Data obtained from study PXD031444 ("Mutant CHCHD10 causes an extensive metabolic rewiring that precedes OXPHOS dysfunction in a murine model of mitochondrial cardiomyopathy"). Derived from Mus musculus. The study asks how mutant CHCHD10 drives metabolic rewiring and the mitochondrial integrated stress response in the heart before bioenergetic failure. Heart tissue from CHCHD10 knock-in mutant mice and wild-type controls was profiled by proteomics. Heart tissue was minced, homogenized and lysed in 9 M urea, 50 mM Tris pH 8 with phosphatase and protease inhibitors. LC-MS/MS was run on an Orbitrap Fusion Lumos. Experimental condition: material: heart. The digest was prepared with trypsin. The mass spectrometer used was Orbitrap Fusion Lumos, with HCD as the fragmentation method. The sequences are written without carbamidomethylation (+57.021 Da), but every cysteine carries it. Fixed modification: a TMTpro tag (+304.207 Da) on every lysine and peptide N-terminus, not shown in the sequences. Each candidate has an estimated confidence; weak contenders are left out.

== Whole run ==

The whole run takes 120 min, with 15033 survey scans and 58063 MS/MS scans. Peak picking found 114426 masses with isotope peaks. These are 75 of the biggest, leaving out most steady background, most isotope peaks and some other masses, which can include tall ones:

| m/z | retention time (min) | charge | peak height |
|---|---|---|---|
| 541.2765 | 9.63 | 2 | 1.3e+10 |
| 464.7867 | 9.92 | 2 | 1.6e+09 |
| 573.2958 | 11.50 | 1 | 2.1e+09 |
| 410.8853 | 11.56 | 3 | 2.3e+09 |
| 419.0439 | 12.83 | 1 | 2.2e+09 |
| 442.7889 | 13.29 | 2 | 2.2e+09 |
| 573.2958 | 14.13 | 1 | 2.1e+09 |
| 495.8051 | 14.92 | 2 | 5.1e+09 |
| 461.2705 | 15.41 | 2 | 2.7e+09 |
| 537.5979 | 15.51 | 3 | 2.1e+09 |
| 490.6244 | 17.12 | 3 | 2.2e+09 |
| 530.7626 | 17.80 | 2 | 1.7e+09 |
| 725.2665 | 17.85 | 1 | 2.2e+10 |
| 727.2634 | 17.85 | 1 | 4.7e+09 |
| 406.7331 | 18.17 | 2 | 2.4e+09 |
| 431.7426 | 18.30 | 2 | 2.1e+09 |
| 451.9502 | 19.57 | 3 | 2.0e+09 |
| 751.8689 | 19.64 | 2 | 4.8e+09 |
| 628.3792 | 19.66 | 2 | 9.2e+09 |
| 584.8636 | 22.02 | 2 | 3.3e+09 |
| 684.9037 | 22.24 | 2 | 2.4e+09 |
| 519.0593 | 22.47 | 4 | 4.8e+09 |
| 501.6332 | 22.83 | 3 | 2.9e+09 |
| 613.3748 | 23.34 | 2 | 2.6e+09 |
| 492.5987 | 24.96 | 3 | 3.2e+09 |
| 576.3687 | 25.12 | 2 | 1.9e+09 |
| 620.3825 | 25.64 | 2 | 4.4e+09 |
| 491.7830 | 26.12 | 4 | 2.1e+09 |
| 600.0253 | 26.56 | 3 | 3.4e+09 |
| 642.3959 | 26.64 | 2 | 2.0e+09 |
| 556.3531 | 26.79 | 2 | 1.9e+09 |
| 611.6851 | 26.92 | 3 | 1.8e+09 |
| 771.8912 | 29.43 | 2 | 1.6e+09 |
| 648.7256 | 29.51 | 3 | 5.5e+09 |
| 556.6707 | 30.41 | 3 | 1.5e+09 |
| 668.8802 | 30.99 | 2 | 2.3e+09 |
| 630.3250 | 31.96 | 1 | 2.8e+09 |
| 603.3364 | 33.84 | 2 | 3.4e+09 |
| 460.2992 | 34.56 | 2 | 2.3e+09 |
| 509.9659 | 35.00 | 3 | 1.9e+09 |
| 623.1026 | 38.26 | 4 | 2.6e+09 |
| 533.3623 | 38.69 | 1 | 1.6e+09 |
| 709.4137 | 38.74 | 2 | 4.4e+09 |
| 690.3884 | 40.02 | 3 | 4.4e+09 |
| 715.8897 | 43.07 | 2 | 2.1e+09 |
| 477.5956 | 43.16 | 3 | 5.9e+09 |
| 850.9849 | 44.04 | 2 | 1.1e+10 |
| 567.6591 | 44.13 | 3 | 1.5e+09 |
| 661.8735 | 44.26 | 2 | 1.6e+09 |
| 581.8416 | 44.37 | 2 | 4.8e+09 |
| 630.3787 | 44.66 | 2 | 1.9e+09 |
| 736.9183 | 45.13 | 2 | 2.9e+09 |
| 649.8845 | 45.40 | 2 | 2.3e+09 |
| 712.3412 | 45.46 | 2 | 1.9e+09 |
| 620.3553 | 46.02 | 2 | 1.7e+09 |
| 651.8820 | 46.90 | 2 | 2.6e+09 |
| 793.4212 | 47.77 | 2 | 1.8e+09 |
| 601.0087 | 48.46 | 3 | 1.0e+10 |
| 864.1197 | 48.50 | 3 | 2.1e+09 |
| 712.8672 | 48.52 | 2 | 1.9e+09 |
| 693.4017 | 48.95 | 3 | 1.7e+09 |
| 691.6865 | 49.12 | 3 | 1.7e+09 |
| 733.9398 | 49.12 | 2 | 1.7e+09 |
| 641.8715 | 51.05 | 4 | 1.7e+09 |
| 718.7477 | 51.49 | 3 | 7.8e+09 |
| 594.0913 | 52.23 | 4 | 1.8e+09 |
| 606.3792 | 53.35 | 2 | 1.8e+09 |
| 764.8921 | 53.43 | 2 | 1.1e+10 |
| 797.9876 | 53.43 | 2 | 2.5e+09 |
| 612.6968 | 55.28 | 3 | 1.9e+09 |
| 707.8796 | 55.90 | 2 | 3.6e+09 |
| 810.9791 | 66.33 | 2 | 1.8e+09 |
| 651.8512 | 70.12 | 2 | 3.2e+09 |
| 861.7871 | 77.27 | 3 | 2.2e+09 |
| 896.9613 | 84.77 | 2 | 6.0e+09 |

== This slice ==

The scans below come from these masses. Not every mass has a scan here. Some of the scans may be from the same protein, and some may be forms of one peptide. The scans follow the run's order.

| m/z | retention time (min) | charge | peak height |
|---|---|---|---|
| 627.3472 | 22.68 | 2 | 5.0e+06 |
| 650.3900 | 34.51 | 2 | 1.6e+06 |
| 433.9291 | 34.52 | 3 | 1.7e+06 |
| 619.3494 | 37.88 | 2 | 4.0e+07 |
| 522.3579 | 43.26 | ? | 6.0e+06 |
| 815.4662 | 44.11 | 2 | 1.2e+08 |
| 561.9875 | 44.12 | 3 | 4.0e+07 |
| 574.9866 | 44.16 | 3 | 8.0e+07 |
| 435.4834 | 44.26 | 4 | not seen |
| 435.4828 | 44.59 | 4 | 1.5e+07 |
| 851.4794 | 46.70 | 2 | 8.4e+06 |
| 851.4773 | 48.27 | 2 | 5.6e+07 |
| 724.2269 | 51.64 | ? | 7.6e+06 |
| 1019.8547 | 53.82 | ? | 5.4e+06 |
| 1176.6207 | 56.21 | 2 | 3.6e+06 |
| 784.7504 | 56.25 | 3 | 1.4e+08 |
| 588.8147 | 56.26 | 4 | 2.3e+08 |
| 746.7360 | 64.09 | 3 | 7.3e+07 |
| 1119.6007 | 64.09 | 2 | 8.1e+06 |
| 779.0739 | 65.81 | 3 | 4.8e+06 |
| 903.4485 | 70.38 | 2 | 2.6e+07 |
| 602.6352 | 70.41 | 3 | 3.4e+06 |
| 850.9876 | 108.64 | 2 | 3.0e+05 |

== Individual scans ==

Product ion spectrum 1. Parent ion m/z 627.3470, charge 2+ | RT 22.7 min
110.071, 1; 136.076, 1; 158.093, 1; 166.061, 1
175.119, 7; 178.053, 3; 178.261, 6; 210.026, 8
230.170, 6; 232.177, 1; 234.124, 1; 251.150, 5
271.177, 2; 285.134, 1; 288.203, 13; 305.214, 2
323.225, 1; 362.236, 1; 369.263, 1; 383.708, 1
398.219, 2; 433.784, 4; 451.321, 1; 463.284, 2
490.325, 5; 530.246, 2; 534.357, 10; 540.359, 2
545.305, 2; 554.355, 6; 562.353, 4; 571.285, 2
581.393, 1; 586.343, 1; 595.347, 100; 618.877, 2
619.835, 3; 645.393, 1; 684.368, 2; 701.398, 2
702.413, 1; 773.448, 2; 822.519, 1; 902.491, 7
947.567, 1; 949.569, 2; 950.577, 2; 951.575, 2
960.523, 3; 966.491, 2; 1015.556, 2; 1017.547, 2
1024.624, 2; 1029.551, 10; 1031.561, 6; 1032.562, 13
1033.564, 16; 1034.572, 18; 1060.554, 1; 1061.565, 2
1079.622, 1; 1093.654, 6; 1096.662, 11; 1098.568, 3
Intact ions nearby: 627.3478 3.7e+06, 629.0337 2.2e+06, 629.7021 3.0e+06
Plausible peptides:
#1 GTVM(ox)GAELR [85%]
#2 something unlisted [15%]
Assigned peaks: 595.347 is parent-CH4SO²⁺, 288.203 is y2, 534.357 is a3, 902.491 is b7-CH4SO, 175.119 is y1, 562.353 is b3, 966.491 is b7, 305.214 is cleaved tag, 463.284 is b2, 271.177 is y2-NH3, 545.305 is y5, 773.448 is b6-CH4SO, 1061.565 is b8-H2O, 702.413 is b5-CH4SO, 362.236 is b1, 158.093 is y1-NH3, 645.393 is b4-CH4SO

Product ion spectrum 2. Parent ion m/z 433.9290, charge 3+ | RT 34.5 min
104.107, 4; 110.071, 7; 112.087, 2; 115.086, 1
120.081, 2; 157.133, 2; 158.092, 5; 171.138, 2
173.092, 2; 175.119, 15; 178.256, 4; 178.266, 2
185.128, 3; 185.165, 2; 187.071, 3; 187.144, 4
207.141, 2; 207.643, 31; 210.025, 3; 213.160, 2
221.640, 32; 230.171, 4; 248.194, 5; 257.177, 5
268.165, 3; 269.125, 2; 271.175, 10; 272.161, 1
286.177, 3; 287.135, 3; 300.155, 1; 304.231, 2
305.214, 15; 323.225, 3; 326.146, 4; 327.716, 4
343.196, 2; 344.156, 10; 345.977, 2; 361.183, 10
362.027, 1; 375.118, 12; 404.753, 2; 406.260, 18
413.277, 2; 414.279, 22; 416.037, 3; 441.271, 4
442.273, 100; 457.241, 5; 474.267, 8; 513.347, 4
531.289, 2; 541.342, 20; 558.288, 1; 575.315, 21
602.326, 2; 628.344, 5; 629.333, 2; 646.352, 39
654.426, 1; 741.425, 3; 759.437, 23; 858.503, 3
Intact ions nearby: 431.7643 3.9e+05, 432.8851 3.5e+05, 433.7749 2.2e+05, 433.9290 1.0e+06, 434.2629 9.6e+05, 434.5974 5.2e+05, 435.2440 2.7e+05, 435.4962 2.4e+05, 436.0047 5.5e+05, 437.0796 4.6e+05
Plausible peptides:
#1 HVLATLGER [99%]
Assigned peaks: 442.273 is b1, 646.352 is y6, 221.640 is b1²⁺, 759.437 is y7, 414.279 is a1, 575.315 is y5, 541.342 is b2, 175.119 is y1, 305.214 is cleaved tag, 344.156 is y3-NH3, 271.175 is b2²⁺, 361.183 is y3, 474.267 is y4, 110.071 is H immonium, 628.344 is y6-H2O, 457.241 is y4-NH3, 158.092 is y1-NH3, 327.716 is b3²⁺, 513.347 is a2, 268.165 is internal LAT-H2O, 858.503 is y8, 187.071 is internal GE, 286.177 is internal LAT, 287.135 is y2-NH3, 185.128 is internal LA, 741.425 is y7-H2O, 185.165 is internal VL-CO, 213.160 is internal VL, 157.133 is internal LA-CO, 404.753 is b5-H2O²⁺, 173.092 is internal AT, 343.196 is internal ATLG, 112.087 is R-NH3 immonium, 558.288 is y5-NH3, 654.426 is b3, 300.155 is internal LGE, 272.161 is internal TLG

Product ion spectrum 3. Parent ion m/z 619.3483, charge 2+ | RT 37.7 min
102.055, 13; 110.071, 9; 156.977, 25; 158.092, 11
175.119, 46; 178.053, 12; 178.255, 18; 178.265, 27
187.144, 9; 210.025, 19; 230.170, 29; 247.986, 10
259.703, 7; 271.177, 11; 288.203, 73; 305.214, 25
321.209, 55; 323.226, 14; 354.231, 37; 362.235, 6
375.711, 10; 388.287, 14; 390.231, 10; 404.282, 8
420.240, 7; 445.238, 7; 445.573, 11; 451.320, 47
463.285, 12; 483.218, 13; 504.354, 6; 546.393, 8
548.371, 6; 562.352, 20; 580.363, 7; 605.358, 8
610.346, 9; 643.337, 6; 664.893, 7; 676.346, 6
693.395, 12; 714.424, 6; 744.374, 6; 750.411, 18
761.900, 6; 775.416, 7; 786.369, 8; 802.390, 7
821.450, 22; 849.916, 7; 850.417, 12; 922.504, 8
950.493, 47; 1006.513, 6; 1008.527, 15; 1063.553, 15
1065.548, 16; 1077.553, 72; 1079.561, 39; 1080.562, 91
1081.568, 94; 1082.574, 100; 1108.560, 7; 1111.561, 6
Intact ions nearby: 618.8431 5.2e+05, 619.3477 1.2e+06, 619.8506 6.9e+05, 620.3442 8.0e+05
Against scan 1, the neutral mass is about 16.00 Da lighter. Shared peaks include that scan's b1, b2, b3, y1 and y2. Moved by the same mass: scan 1's b7 to 950.493.
Plausible peptides:
#1 GTVMGAELR [98%]
Assigned peaks: 288.203 is y2, 950.493 is b7, 175.119 is y1, 305.214 is cleaved tag, 821.450 is b6, 562.352 is b3, 750.411 is b5, 102.055 is E immonium, 463.285 is b2, 693.395 is b4, 271.177 is y2-NH3, 158.092 is y1-NH3, 610.346 is parent-H2O²⁺, 922.504 is a7, 775.416 is y7, 676.346 is y6, 362.235 is b1

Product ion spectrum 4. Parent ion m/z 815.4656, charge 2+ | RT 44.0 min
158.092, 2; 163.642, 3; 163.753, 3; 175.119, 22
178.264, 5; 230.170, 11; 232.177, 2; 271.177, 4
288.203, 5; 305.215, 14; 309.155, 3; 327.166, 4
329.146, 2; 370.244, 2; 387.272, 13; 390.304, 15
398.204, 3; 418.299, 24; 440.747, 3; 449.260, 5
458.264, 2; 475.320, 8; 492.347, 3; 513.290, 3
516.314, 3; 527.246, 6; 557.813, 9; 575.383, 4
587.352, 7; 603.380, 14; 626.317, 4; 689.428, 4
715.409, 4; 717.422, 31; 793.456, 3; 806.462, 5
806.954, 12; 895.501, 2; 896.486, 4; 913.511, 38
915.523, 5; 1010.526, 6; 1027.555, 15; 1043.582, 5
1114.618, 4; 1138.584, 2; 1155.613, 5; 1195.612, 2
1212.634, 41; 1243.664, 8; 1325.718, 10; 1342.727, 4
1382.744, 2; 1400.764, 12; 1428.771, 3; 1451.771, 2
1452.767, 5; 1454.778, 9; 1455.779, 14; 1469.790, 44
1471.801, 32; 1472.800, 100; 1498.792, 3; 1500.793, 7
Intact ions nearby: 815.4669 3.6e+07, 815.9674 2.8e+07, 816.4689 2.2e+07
Plausible peptides:
#1 LGQNPTQAEVLR [99%]
Assigned peaks: 1212.634 is y11, 913.511 is y8, 717.422 is b4, 418.299 is b1, 175.119 is y1, 390.304 is a1, 1027.555 is y9, 603.380 is b3, 305.215 is cleaved tag, 387.272 is y3, 806.954 is parent-NH3²⁺, 475.320 is b2, 1243.664 is b9, 587.352 is y5, 1010.526 is y9-NH3, 527.246 is internal PTQAE, 806.462 is parent-H2O²⁺, 915.523 is b6, 1155.613 is y10, 1043.582 is b7, 288.203 is y2, 271.177 is y2-NH3, 575.383 is a3, 689.428 is a4, 715.409 is y6, 327.166 is internal PTQ, 1342.727 is b10, 626.317 is internal PTQAEV, 1114.618 is b8, 896.486 is y8-NH3, 516.314 is y4, 309.155 is internal PTQ-H2O, 398.204 is internal PTQA, 158.092 is y1-NH3, 1195.612 is y11-NH3, 1138.584 is y10-NH3, 370.244 is y3-NH3, 895.501 is y8-H2O, 329.146 is internal QAE

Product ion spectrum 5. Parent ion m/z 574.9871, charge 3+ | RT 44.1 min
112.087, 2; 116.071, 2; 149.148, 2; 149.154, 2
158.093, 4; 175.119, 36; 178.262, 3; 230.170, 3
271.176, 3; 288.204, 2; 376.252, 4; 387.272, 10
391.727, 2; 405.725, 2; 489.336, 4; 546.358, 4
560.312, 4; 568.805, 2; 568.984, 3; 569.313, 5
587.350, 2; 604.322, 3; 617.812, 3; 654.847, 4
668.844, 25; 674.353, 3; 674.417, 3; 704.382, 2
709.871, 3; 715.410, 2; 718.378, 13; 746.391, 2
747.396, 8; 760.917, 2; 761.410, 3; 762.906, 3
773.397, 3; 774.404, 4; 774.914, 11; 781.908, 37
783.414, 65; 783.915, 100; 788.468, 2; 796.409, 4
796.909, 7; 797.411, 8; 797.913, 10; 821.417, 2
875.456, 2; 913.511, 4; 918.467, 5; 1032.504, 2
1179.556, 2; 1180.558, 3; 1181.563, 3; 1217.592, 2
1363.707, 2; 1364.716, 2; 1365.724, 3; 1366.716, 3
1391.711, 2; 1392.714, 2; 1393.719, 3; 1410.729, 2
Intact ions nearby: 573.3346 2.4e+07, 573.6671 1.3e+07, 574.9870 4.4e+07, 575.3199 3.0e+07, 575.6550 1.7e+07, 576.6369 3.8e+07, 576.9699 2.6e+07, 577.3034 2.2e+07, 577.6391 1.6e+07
Plausible peptides: unidentified

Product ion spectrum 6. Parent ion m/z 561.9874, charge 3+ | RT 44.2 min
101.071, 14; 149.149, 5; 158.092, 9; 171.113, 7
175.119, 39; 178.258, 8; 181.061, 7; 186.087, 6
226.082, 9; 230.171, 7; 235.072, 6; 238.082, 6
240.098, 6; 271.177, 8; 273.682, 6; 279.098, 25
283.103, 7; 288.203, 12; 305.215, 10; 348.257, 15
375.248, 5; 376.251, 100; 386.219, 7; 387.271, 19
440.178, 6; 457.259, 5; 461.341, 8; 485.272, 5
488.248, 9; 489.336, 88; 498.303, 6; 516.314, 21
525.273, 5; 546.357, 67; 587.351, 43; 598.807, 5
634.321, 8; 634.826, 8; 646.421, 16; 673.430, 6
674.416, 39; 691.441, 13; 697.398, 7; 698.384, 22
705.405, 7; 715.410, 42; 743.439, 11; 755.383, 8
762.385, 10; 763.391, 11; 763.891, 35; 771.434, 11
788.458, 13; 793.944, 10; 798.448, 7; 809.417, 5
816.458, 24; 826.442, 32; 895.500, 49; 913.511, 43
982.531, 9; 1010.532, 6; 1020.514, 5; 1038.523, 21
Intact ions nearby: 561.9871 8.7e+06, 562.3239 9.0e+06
Compared with scan 4, this peptide measures about 54.02 Da heavier. Recurring here: scan 4's y1, y2, y3, y4, y5, y6 and y8. Moved by the same mass: that scan's b4 to 771.434 (b5 here).
Plausible peptides:
#1 ALGQN(-nh3)PTQAEVLR [90%]
Assigned peaks: 376.251 is b1, 489.336 is b2, 546.357 is b3, 895.500 is y8-H2O, 587.351 is y5, 913.511 is y8, 715.410 is y6, 175.119 is y1, 674.416 is b4, 816.458 is y7, 698.384 is y6-NH3, 516.314 is y4, 387.271 is y3, 646.421 is a4, 348.257 is a1, 101.071 is Q immonium, 288.203 is y2, 771.434 is b5, 743.439 is a5, 305.215 is cleaved tag, 158.092 is y1-NH3, 226.082 is internal QN(-nh3), 461.341 is a2, 271.177 is y2-NH3, 798.448 is y7-H2O, 283.103 is internal GQN(-nh3), 171.113 is internal LG, 697.398 is y6-H2O, 1010.532 is y9, 498.303 is y4-H2O, 186.087 is internal GQ, 457.259 is y8²⁺

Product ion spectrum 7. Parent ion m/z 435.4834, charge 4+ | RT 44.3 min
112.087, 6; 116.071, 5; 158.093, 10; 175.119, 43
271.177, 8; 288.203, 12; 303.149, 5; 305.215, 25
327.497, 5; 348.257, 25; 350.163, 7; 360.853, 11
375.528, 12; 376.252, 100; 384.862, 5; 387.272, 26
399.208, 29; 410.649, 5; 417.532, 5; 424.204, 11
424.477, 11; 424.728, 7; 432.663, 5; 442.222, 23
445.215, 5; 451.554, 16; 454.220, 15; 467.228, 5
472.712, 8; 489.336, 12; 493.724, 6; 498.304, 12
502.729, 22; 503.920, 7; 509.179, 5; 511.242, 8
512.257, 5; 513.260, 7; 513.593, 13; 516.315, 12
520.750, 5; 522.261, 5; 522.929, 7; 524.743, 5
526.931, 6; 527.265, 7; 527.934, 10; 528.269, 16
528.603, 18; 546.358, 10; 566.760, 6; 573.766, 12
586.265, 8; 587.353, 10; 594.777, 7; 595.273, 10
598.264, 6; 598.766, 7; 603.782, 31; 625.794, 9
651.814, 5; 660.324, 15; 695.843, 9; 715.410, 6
Plausible peptides: unassigned

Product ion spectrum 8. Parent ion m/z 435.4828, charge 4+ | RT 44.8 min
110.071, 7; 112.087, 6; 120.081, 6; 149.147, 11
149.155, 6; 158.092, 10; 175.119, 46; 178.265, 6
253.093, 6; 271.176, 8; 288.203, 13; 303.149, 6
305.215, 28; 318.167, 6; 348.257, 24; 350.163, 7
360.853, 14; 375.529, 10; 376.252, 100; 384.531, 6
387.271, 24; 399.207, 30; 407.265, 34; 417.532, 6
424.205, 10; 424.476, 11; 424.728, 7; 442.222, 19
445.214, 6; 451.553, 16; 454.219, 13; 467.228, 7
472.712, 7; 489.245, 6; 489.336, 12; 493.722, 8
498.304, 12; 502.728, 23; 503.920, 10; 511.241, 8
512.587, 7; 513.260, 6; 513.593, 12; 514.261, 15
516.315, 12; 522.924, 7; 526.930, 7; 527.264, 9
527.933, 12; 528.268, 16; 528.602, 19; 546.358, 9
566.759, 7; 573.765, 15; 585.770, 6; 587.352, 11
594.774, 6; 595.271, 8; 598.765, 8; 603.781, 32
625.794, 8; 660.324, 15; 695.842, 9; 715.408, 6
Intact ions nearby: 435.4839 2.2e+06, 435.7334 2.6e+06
Plausible peptides: none found

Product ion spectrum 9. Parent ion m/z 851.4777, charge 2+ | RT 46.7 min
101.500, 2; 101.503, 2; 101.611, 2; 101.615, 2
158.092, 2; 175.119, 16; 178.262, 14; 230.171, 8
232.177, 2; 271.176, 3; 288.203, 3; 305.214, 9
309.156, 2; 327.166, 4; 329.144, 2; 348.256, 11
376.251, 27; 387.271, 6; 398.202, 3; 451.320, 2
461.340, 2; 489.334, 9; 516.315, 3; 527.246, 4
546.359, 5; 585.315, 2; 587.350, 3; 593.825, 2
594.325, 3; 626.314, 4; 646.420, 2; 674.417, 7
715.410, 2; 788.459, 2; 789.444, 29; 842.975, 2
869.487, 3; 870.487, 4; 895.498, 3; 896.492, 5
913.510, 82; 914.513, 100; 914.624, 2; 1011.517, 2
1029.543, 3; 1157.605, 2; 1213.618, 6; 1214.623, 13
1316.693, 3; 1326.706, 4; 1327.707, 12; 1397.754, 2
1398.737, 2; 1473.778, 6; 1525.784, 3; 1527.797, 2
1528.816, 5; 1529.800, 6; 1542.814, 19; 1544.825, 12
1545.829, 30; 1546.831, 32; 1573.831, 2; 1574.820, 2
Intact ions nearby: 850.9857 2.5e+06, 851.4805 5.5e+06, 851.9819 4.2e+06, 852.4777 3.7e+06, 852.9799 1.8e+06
Against scan 6, the neutral mass is about 18.00 Da heavier. Recurring here: scan 6's b4, y1, y2, y3, y4, y5, y6 and y8. Shifted by that mass: scan 6's b5 to 789.444.
Plausible peptides:
#1 ALGQN(deam)PTQAEVLR [99%]
Assigned peaks: 913.510 is y8, 789.444 is b5, 376.251 is b1, 175.119 is y1, 348.256 is a1, 489.334 is b2, 305.214 is cleaved tag, 674.417 is b4, 1213.618 is y11, 387.271 is y3, 546.359 is b3, 896.492 is y8-NH3, 527.246 is internal PTQAE, 327.166 is internal PTQ, 626.314 is internal PTQAEV, 1326.706 is y12, 587.350 is y5, 271.176 is y2-NH3, 895.498 is y8-H2O, 288.203 is y2, 516.315 is y4, 398.202 is internal PTQA, 309.156 is internal PTQ-H2O, 715.410 is y6, 461.340 is a2, 646.420 is a4, 329.144 is internal QAE, 158.092 is y1-NH3, 1011.517 is y9-NH3

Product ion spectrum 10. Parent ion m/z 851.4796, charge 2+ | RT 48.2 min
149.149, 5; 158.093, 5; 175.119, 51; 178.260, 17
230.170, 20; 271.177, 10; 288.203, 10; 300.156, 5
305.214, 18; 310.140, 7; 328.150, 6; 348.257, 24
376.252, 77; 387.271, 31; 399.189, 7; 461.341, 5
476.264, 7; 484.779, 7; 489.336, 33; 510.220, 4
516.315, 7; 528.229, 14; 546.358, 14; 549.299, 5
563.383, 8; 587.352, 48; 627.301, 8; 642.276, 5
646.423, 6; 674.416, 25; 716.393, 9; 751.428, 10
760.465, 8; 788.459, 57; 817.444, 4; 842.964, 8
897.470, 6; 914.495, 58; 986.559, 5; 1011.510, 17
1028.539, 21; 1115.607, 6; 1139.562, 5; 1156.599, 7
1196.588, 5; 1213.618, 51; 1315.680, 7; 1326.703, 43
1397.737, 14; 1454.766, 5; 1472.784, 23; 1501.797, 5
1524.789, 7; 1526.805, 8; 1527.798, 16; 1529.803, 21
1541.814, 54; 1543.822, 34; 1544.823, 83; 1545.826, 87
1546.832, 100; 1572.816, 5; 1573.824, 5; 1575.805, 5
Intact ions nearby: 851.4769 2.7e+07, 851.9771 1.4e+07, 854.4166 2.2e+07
Same precursor as scan 9, but 2 min later. A modification may sit on another residue here, which would move the fragments between the two sites. The peaks in common include that scan's b4, y1, y2, y3, y4, y5, y11 and y12.
Plausible peptides:
#1 ALGQNPTQ(deam)AEVLR [99%]
Assigned peaks: 376.252 is b1, 914.495 is y8, 788.459 is b5, 175.119 is y1, 1213.618 is y11, 587.352 is y5, 1326.703 is y12, 489.336 is b2, 387.271 is y3, 674.416 is b4, 348.257 is a1, 1028.539 is y9, 305.214 is cleaved tag, 1011.510 is y9-NH3, 1397.737 is b11-NH3, 546.358 is b3, 528.229 is internal PTQ(deam)AE, 271.177 is y2-NH3, 288.203 is y2, 716.393 is y6, 627.301 is internal PTQ(deam)AEV, 760.465 is a5, 842.964 is parent-NH3²⁺, 516.315 is y4, 1156.599 is y10, 1315.680 is b10, 399.189 is internal PTQ(deam)A, 310.140 is internal PTQ(deam)-H2O, 646.423 is a4, 897.470 is y8-NH3, 328.150 is internal PTQ(deam), 1115.607 is b8, 461.341 is a2, 300.156 is internal AEV, 158.093 is y1-NH3, 1139.562 is y10-NH3, 1196.588 is y11-NH3, 986.559 is b7, 817.444 is y7

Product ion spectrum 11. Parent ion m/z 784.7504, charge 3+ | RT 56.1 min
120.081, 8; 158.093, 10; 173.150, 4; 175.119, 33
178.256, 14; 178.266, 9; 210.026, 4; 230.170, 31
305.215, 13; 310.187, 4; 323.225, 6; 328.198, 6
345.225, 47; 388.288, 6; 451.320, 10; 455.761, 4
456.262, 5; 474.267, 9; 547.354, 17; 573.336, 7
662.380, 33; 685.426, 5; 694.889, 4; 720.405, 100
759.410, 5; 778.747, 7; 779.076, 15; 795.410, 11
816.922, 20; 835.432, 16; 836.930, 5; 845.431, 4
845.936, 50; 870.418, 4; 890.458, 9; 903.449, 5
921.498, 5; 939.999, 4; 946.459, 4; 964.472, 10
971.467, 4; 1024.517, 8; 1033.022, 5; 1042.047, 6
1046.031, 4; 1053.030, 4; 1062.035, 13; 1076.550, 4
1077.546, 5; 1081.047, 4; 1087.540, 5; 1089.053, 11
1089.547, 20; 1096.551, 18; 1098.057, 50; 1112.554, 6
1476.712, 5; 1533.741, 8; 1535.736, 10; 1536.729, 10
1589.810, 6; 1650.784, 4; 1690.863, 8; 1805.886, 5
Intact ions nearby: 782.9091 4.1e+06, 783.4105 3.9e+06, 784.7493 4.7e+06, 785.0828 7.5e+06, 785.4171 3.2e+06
Plausible peptides:
#1 NKDTGTYEDFVEGLR [99%]
Assigned peaks: 720.405 is y6, 345.225 is y3, 175.119 is y1, 816.922 is b9²⁺, 835.432 is y7, 779.076 is parent-NH3³⁺, 305.215 is cleaved tag, 158.093 is y1-NH3, 964.472 is y8, 890.458 is b10²⁺, 474.267 is y4, 1024.517 is b13-NH3²⁺, 120.081 is F immonium, 573.336 is y5, 778.747 is parent-H2O³⁺, 328.198 is y3-NH3, 759.410 is b8²⁺, 1033.022 is b13²⁺, 939.999 is b11²⁺, 1081.047 is b14-NH3²⁺, 694.889 is b7²⁺, 946.459 is y8-H2O

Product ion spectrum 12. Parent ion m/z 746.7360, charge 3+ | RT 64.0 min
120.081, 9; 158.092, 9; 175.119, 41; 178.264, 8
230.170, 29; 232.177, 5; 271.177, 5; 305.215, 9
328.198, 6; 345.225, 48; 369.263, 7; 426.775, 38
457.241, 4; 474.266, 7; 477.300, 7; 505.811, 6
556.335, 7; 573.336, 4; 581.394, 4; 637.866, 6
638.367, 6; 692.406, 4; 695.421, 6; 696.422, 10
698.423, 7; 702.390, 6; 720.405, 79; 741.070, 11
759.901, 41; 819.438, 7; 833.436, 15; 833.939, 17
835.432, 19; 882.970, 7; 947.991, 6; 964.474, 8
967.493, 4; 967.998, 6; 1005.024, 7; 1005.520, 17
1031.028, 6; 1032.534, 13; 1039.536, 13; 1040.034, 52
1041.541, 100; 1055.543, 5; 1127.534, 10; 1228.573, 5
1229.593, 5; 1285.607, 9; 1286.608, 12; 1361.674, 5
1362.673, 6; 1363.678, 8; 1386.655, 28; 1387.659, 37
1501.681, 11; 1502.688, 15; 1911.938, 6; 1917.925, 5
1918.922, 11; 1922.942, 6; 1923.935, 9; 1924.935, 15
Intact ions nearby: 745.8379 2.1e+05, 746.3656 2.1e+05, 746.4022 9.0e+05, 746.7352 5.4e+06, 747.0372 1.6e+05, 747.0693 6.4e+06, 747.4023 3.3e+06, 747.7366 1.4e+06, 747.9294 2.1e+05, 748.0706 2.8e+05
Against scan 11, this peptide measures about 114.04 Da lighter. The peaks in common include scan 11's y1, y3, y4, y5, y6, y7 and y8. Shifted by that mass, divided by the ion's charge: that scan's b7²⁺ to 637.866 (b6²⁺ here), b8²⁺ to 702.390 (b7²⁺ here), b9²⁺ to 759.901 (b8²⁺ here), b10²⁺ to 833.436 (b9²⁺ here), b11²⁺ to 882.970 (b10²⁺ here).
Plausible peptides:
#1 KDTGTYEDFVEGLR [99%]
Assigned peaks: 720.405 is y6, 345.225 is y3, 759.901 is b8²⁺, 175.119 is y1, 426.775 is b2²⁺, 1387.659 is y12 iso1, 1386.655 is y12, 835.432 is y7, 833.939 is b9²⁺ iso1, 833.436 is b9²⁺, 1502.688 is y13 iso1, 1032.534 is b13²⁺, 1286.608 is y11 iso1, 1501.681 is y13, 1127.534 is y9, 1285.607 is y11, 120.081 is F immonium, 305.215 is cleaved tag, 158.092 is y1-NH3, 964.474 is y8, 477.300 is b3²⁺, 556.335 is b5²⁺, 882.970 is b10²⁺, 474.266 is y4, 369.263 is b1²⁺, 702.390 is b7²⁺, 638.367 is b6²⁺ iso1, 505.811 is b4²⁺, 637.866 is b6²⁺, 967.998 is b12-NH3²⁺ iso1, 328.198 is y3-NH3, 271.177 is y2-NH3, 457.241 is y4-NH3, 967.493 is b12-NH3²⁺, 573.336 is y5

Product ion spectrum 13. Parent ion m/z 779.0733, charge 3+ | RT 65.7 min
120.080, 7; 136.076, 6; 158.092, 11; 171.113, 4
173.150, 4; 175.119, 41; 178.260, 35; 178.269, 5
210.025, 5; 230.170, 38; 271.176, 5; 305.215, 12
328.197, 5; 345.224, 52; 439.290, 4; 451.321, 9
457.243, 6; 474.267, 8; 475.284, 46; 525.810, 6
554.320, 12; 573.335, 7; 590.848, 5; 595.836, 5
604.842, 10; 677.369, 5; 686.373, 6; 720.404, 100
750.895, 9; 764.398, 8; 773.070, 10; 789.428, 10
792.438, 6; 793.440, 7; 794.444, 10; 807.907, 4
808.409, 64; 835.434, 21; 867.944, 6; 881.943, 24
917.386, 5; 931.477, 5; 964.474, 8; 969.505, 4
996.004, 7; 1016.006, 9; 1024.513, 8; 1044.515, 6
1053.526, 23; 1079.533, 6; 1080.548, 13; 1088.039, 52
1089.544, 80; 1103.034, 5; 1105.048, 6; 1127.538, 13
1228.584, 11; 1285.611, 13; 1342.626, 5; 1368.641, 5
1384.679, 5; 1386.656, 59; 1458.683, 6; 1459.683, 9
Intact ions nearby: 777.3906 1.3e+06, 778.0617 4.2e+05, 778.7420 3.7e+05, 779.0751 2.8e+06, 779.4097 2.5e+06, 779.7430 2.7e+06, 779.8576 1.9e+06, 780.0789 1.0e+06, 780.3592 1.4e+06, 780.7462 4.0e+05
Relative to scan 11, this peptide measures about 17.03 Da lighter. Shared peaks include scan 11's y1, y3, y4, y5, y6, y7 and y8. Moved by the same mass, divided by the ion's charge: scan 11's b7²⁺ to 686.373, b8²⁺ to 750.895, b9²⁺ to 808.409, b10²⁺ to 881.943, b11²⁺ to 931.477.
Plausible peptides:
#1 N(-nh3)KDTGTYEDFVEGLR [75%]
#2 something unlisted [25%]
Assigned peaks: 720.404 is y6, 808.409 is b9²⁺, 1386.656 is y12, 345.224 is y3, 475.284 is b3²⁺, 175.119 is y1, 881.943 is b10²⁺, 835.434 is y7, 1127.538 is y9, 1285.611 is y11, 554.320 is b5²⁺, 305.215 is cleaved tag, 1228.584 is y10, 158.092 is y1-NH3, 604.842 is b6²⁺, 773.070 is parent-H2O³⁺, 750.895 is b8²⁺, 1024.513 is b13²⁺, 964.474 is y8, 474.267 is y4, 120.080 is F immonium, 996.004 is b12²⁺, 573.335 is y5, 525.810 is b4²⁺, 136.076 is Y immonium, 686.373 is b7²⁺, 457.243 is y4-NH3, 328.197 is y3-NH3, 931.477 is b11²⁺, 1368.641 is y12-H2O, 271.176 is y2-NH3, 595.836 is b6-H2O²⁺, 677.369 is b7-H2O²⁺, 171.113 is internal GL

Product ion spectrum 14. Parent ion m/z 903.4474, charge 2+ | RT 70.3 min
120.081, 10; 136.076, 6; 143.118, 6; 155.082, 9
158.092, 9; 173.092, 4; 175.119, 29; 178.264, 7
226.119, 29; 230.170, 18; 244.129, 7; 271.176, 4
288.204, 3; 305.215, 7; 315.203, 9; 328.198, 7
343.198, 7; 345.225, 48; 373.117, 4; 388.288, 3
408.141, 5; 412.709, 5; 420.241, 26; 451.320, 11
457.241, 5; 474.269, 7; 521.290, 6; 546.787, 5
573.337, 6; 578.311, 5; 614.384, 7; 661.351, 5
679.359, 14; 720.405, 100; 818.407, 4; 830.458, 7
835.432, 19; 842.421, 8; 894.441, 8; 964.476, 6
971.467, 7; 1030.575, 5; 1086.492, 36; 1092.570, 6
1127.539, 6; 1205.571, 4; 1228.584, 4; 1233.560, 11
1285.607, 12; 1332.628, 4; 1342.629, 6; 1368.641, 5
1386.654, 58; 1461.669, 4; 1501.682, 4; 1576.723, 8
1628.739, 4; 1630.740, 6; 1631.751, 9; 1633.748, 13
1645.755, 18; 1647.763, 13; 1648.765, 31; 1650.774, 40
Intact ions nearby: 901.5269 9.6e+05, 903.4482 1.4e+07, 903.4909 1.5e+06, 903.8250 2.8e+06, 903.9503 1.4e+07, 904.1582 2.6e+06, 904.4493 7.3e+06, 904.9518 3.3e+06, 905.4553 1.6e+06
Relative to scan 12, this peptide measures about 432.31 Da lighter. Shared peaks include scan 12's y4, y5, y6, y7, y8, y9, y11 and y12.
Plausible peptides:
#1 DTGTYEDFVEGLR [99%]
Assigned peaks: 720.405 is y6, 1386.654 is y12, 345.225 is y3, 1086.492 is b7, 175.119 is y1, 420.241 is b1, 835.432 is y7, 679.359 is b4, 1285.607 is y11, 1233.560 is b8, 120.081 is F immonium, 158.092 is y1-NH3, 894.441 is parent-H2O²⁺, 842.421 is b5, 328.198 is y3-NH3, 474.269 is y4, 305.215 is cleaved tag, 971.467 is b6, 136.076 is Y immonium, 1127.539 is y9, 521.290 is b2, 573.337 is y5, 964.476 is y8, 578.311 is b3, 457.241 is y4-NH3, 661.351 is b4-H2O, 408.141 is internal YED, 1368.641 is y12-H2O, 1228.584 is y10, 1461.669 is b10, 818.407 is y7-NH3, 1205.571 is a8, 1332.628 is b9, 271.176 is y2-NH3, 288.204 is y2

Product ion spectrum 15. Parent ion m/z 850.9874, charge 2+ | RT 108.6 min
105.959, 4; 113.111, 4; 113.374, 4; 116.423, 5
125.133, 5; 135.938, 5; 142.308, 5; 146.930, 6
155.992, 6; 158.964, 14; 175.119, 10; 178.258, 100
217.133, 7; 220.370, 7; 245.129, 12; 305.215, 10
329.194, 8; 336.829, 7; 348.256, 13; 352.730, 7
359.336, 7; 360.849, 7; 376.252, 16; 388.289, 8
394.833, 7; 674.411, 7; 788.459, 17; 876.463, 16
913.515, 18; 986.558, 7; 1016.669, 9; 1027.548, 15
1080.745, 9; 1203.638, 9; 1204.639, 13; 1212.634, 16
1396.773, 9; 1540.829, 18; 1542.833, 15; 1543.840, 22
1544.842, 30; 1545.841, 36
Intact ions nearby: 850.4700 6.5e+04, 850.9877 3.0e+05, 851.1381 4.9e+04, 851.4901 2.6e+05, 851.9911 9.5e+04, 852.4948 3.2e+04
Compared with scan 9, the neutral mass is about 0.98 Da lighter. Recurring here: scan 9's b1, b4, y1 and y8. Shifted by that mass: that scan's b5 to 788.459, y11 to 1212.634.
Plausible peptides:
#1 ALGQNPTQAEVLR [99%]
Assigned peaks: 913.515 is y8, 788.459 is b5, 1212.634 is y11, 376.252 is b1, 1027.548 is y9, 348.256 is a1, 175.119 is y1, 305.215 is cleaved tag, 986.558 is b7, 674.411 is b4

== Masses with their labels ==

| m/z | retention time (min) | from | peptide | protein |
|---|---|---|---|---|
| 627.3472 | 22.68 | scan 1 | GTVM(ox)GAELR | Myl3 (or a close relative) |
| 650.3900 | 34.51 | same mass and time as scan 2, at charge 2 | HVLATLGER | Myl3 |
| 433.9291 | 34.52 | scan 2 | HVLATLGER | Myl3 |
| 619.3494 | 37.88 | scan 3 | GTVMGAELR | Myl3 (or a close relative) |
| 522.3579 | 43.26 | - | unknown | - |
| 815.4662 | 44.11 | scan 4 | LGQNPTQAEVLR | Myl3 |
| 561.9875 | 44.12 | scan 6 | ALGQN(-nh3)PTQAEVLR | Myl3 |
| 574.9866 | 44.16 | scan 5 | unknown | - |
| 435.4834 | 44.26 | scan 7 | unknown | - |
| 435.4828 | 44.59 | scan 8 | unknown | - |
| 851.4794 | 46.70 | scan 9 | ALGQN(deam)PTQAEVLR | Myl3 |
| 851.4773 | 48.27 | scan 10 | ALGQNPTQ(deam)AEVLR | Myl3 |
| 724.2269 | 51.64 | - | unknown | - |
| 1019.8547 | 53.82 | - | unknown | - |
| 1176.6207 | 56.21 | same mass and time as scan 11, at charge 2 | NKDTGTYEDFVEGLR | Myl3 |
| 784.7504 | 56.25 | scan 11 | NKDTGTYEDFVEGLR | Myl3 |
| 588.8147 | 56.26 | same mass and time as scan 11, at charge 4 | NKDTGTYEDFVEGLR | Myl3 |
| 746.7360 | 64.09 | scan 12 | KDTGTYEDFVEGLR | Myl3 |
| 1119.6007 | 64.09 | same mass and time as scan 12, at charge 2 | KDTGTYEDFVEGLR | Myl3 |
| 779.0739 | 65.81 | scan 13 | N(-nh3)KDTGTYEDFVEGLR (uncertain) | Myl3, if the peptide is right |
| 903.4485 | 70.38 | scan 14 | DTGTYEDFVEGLR | Myl3 |
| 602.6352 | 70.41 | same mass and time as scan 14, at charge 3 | DTGTYEDFVEGLR | Myl3 |
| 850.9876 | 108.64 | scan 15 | ALGQNPTQAEVLR | Myl3 |

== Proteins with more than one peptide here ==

- Scans 1, 2, 3, 4, 6, 9, 10, 11, 12, 14 and 15: 7 peptides of Myosin light chain 3 (Myl3, P09542). These scans cover residues 91-103, 133-147 and 155-172 of its 204 residues. 1 of the peptides could also come from a close relative. Scan 13 may belong here too.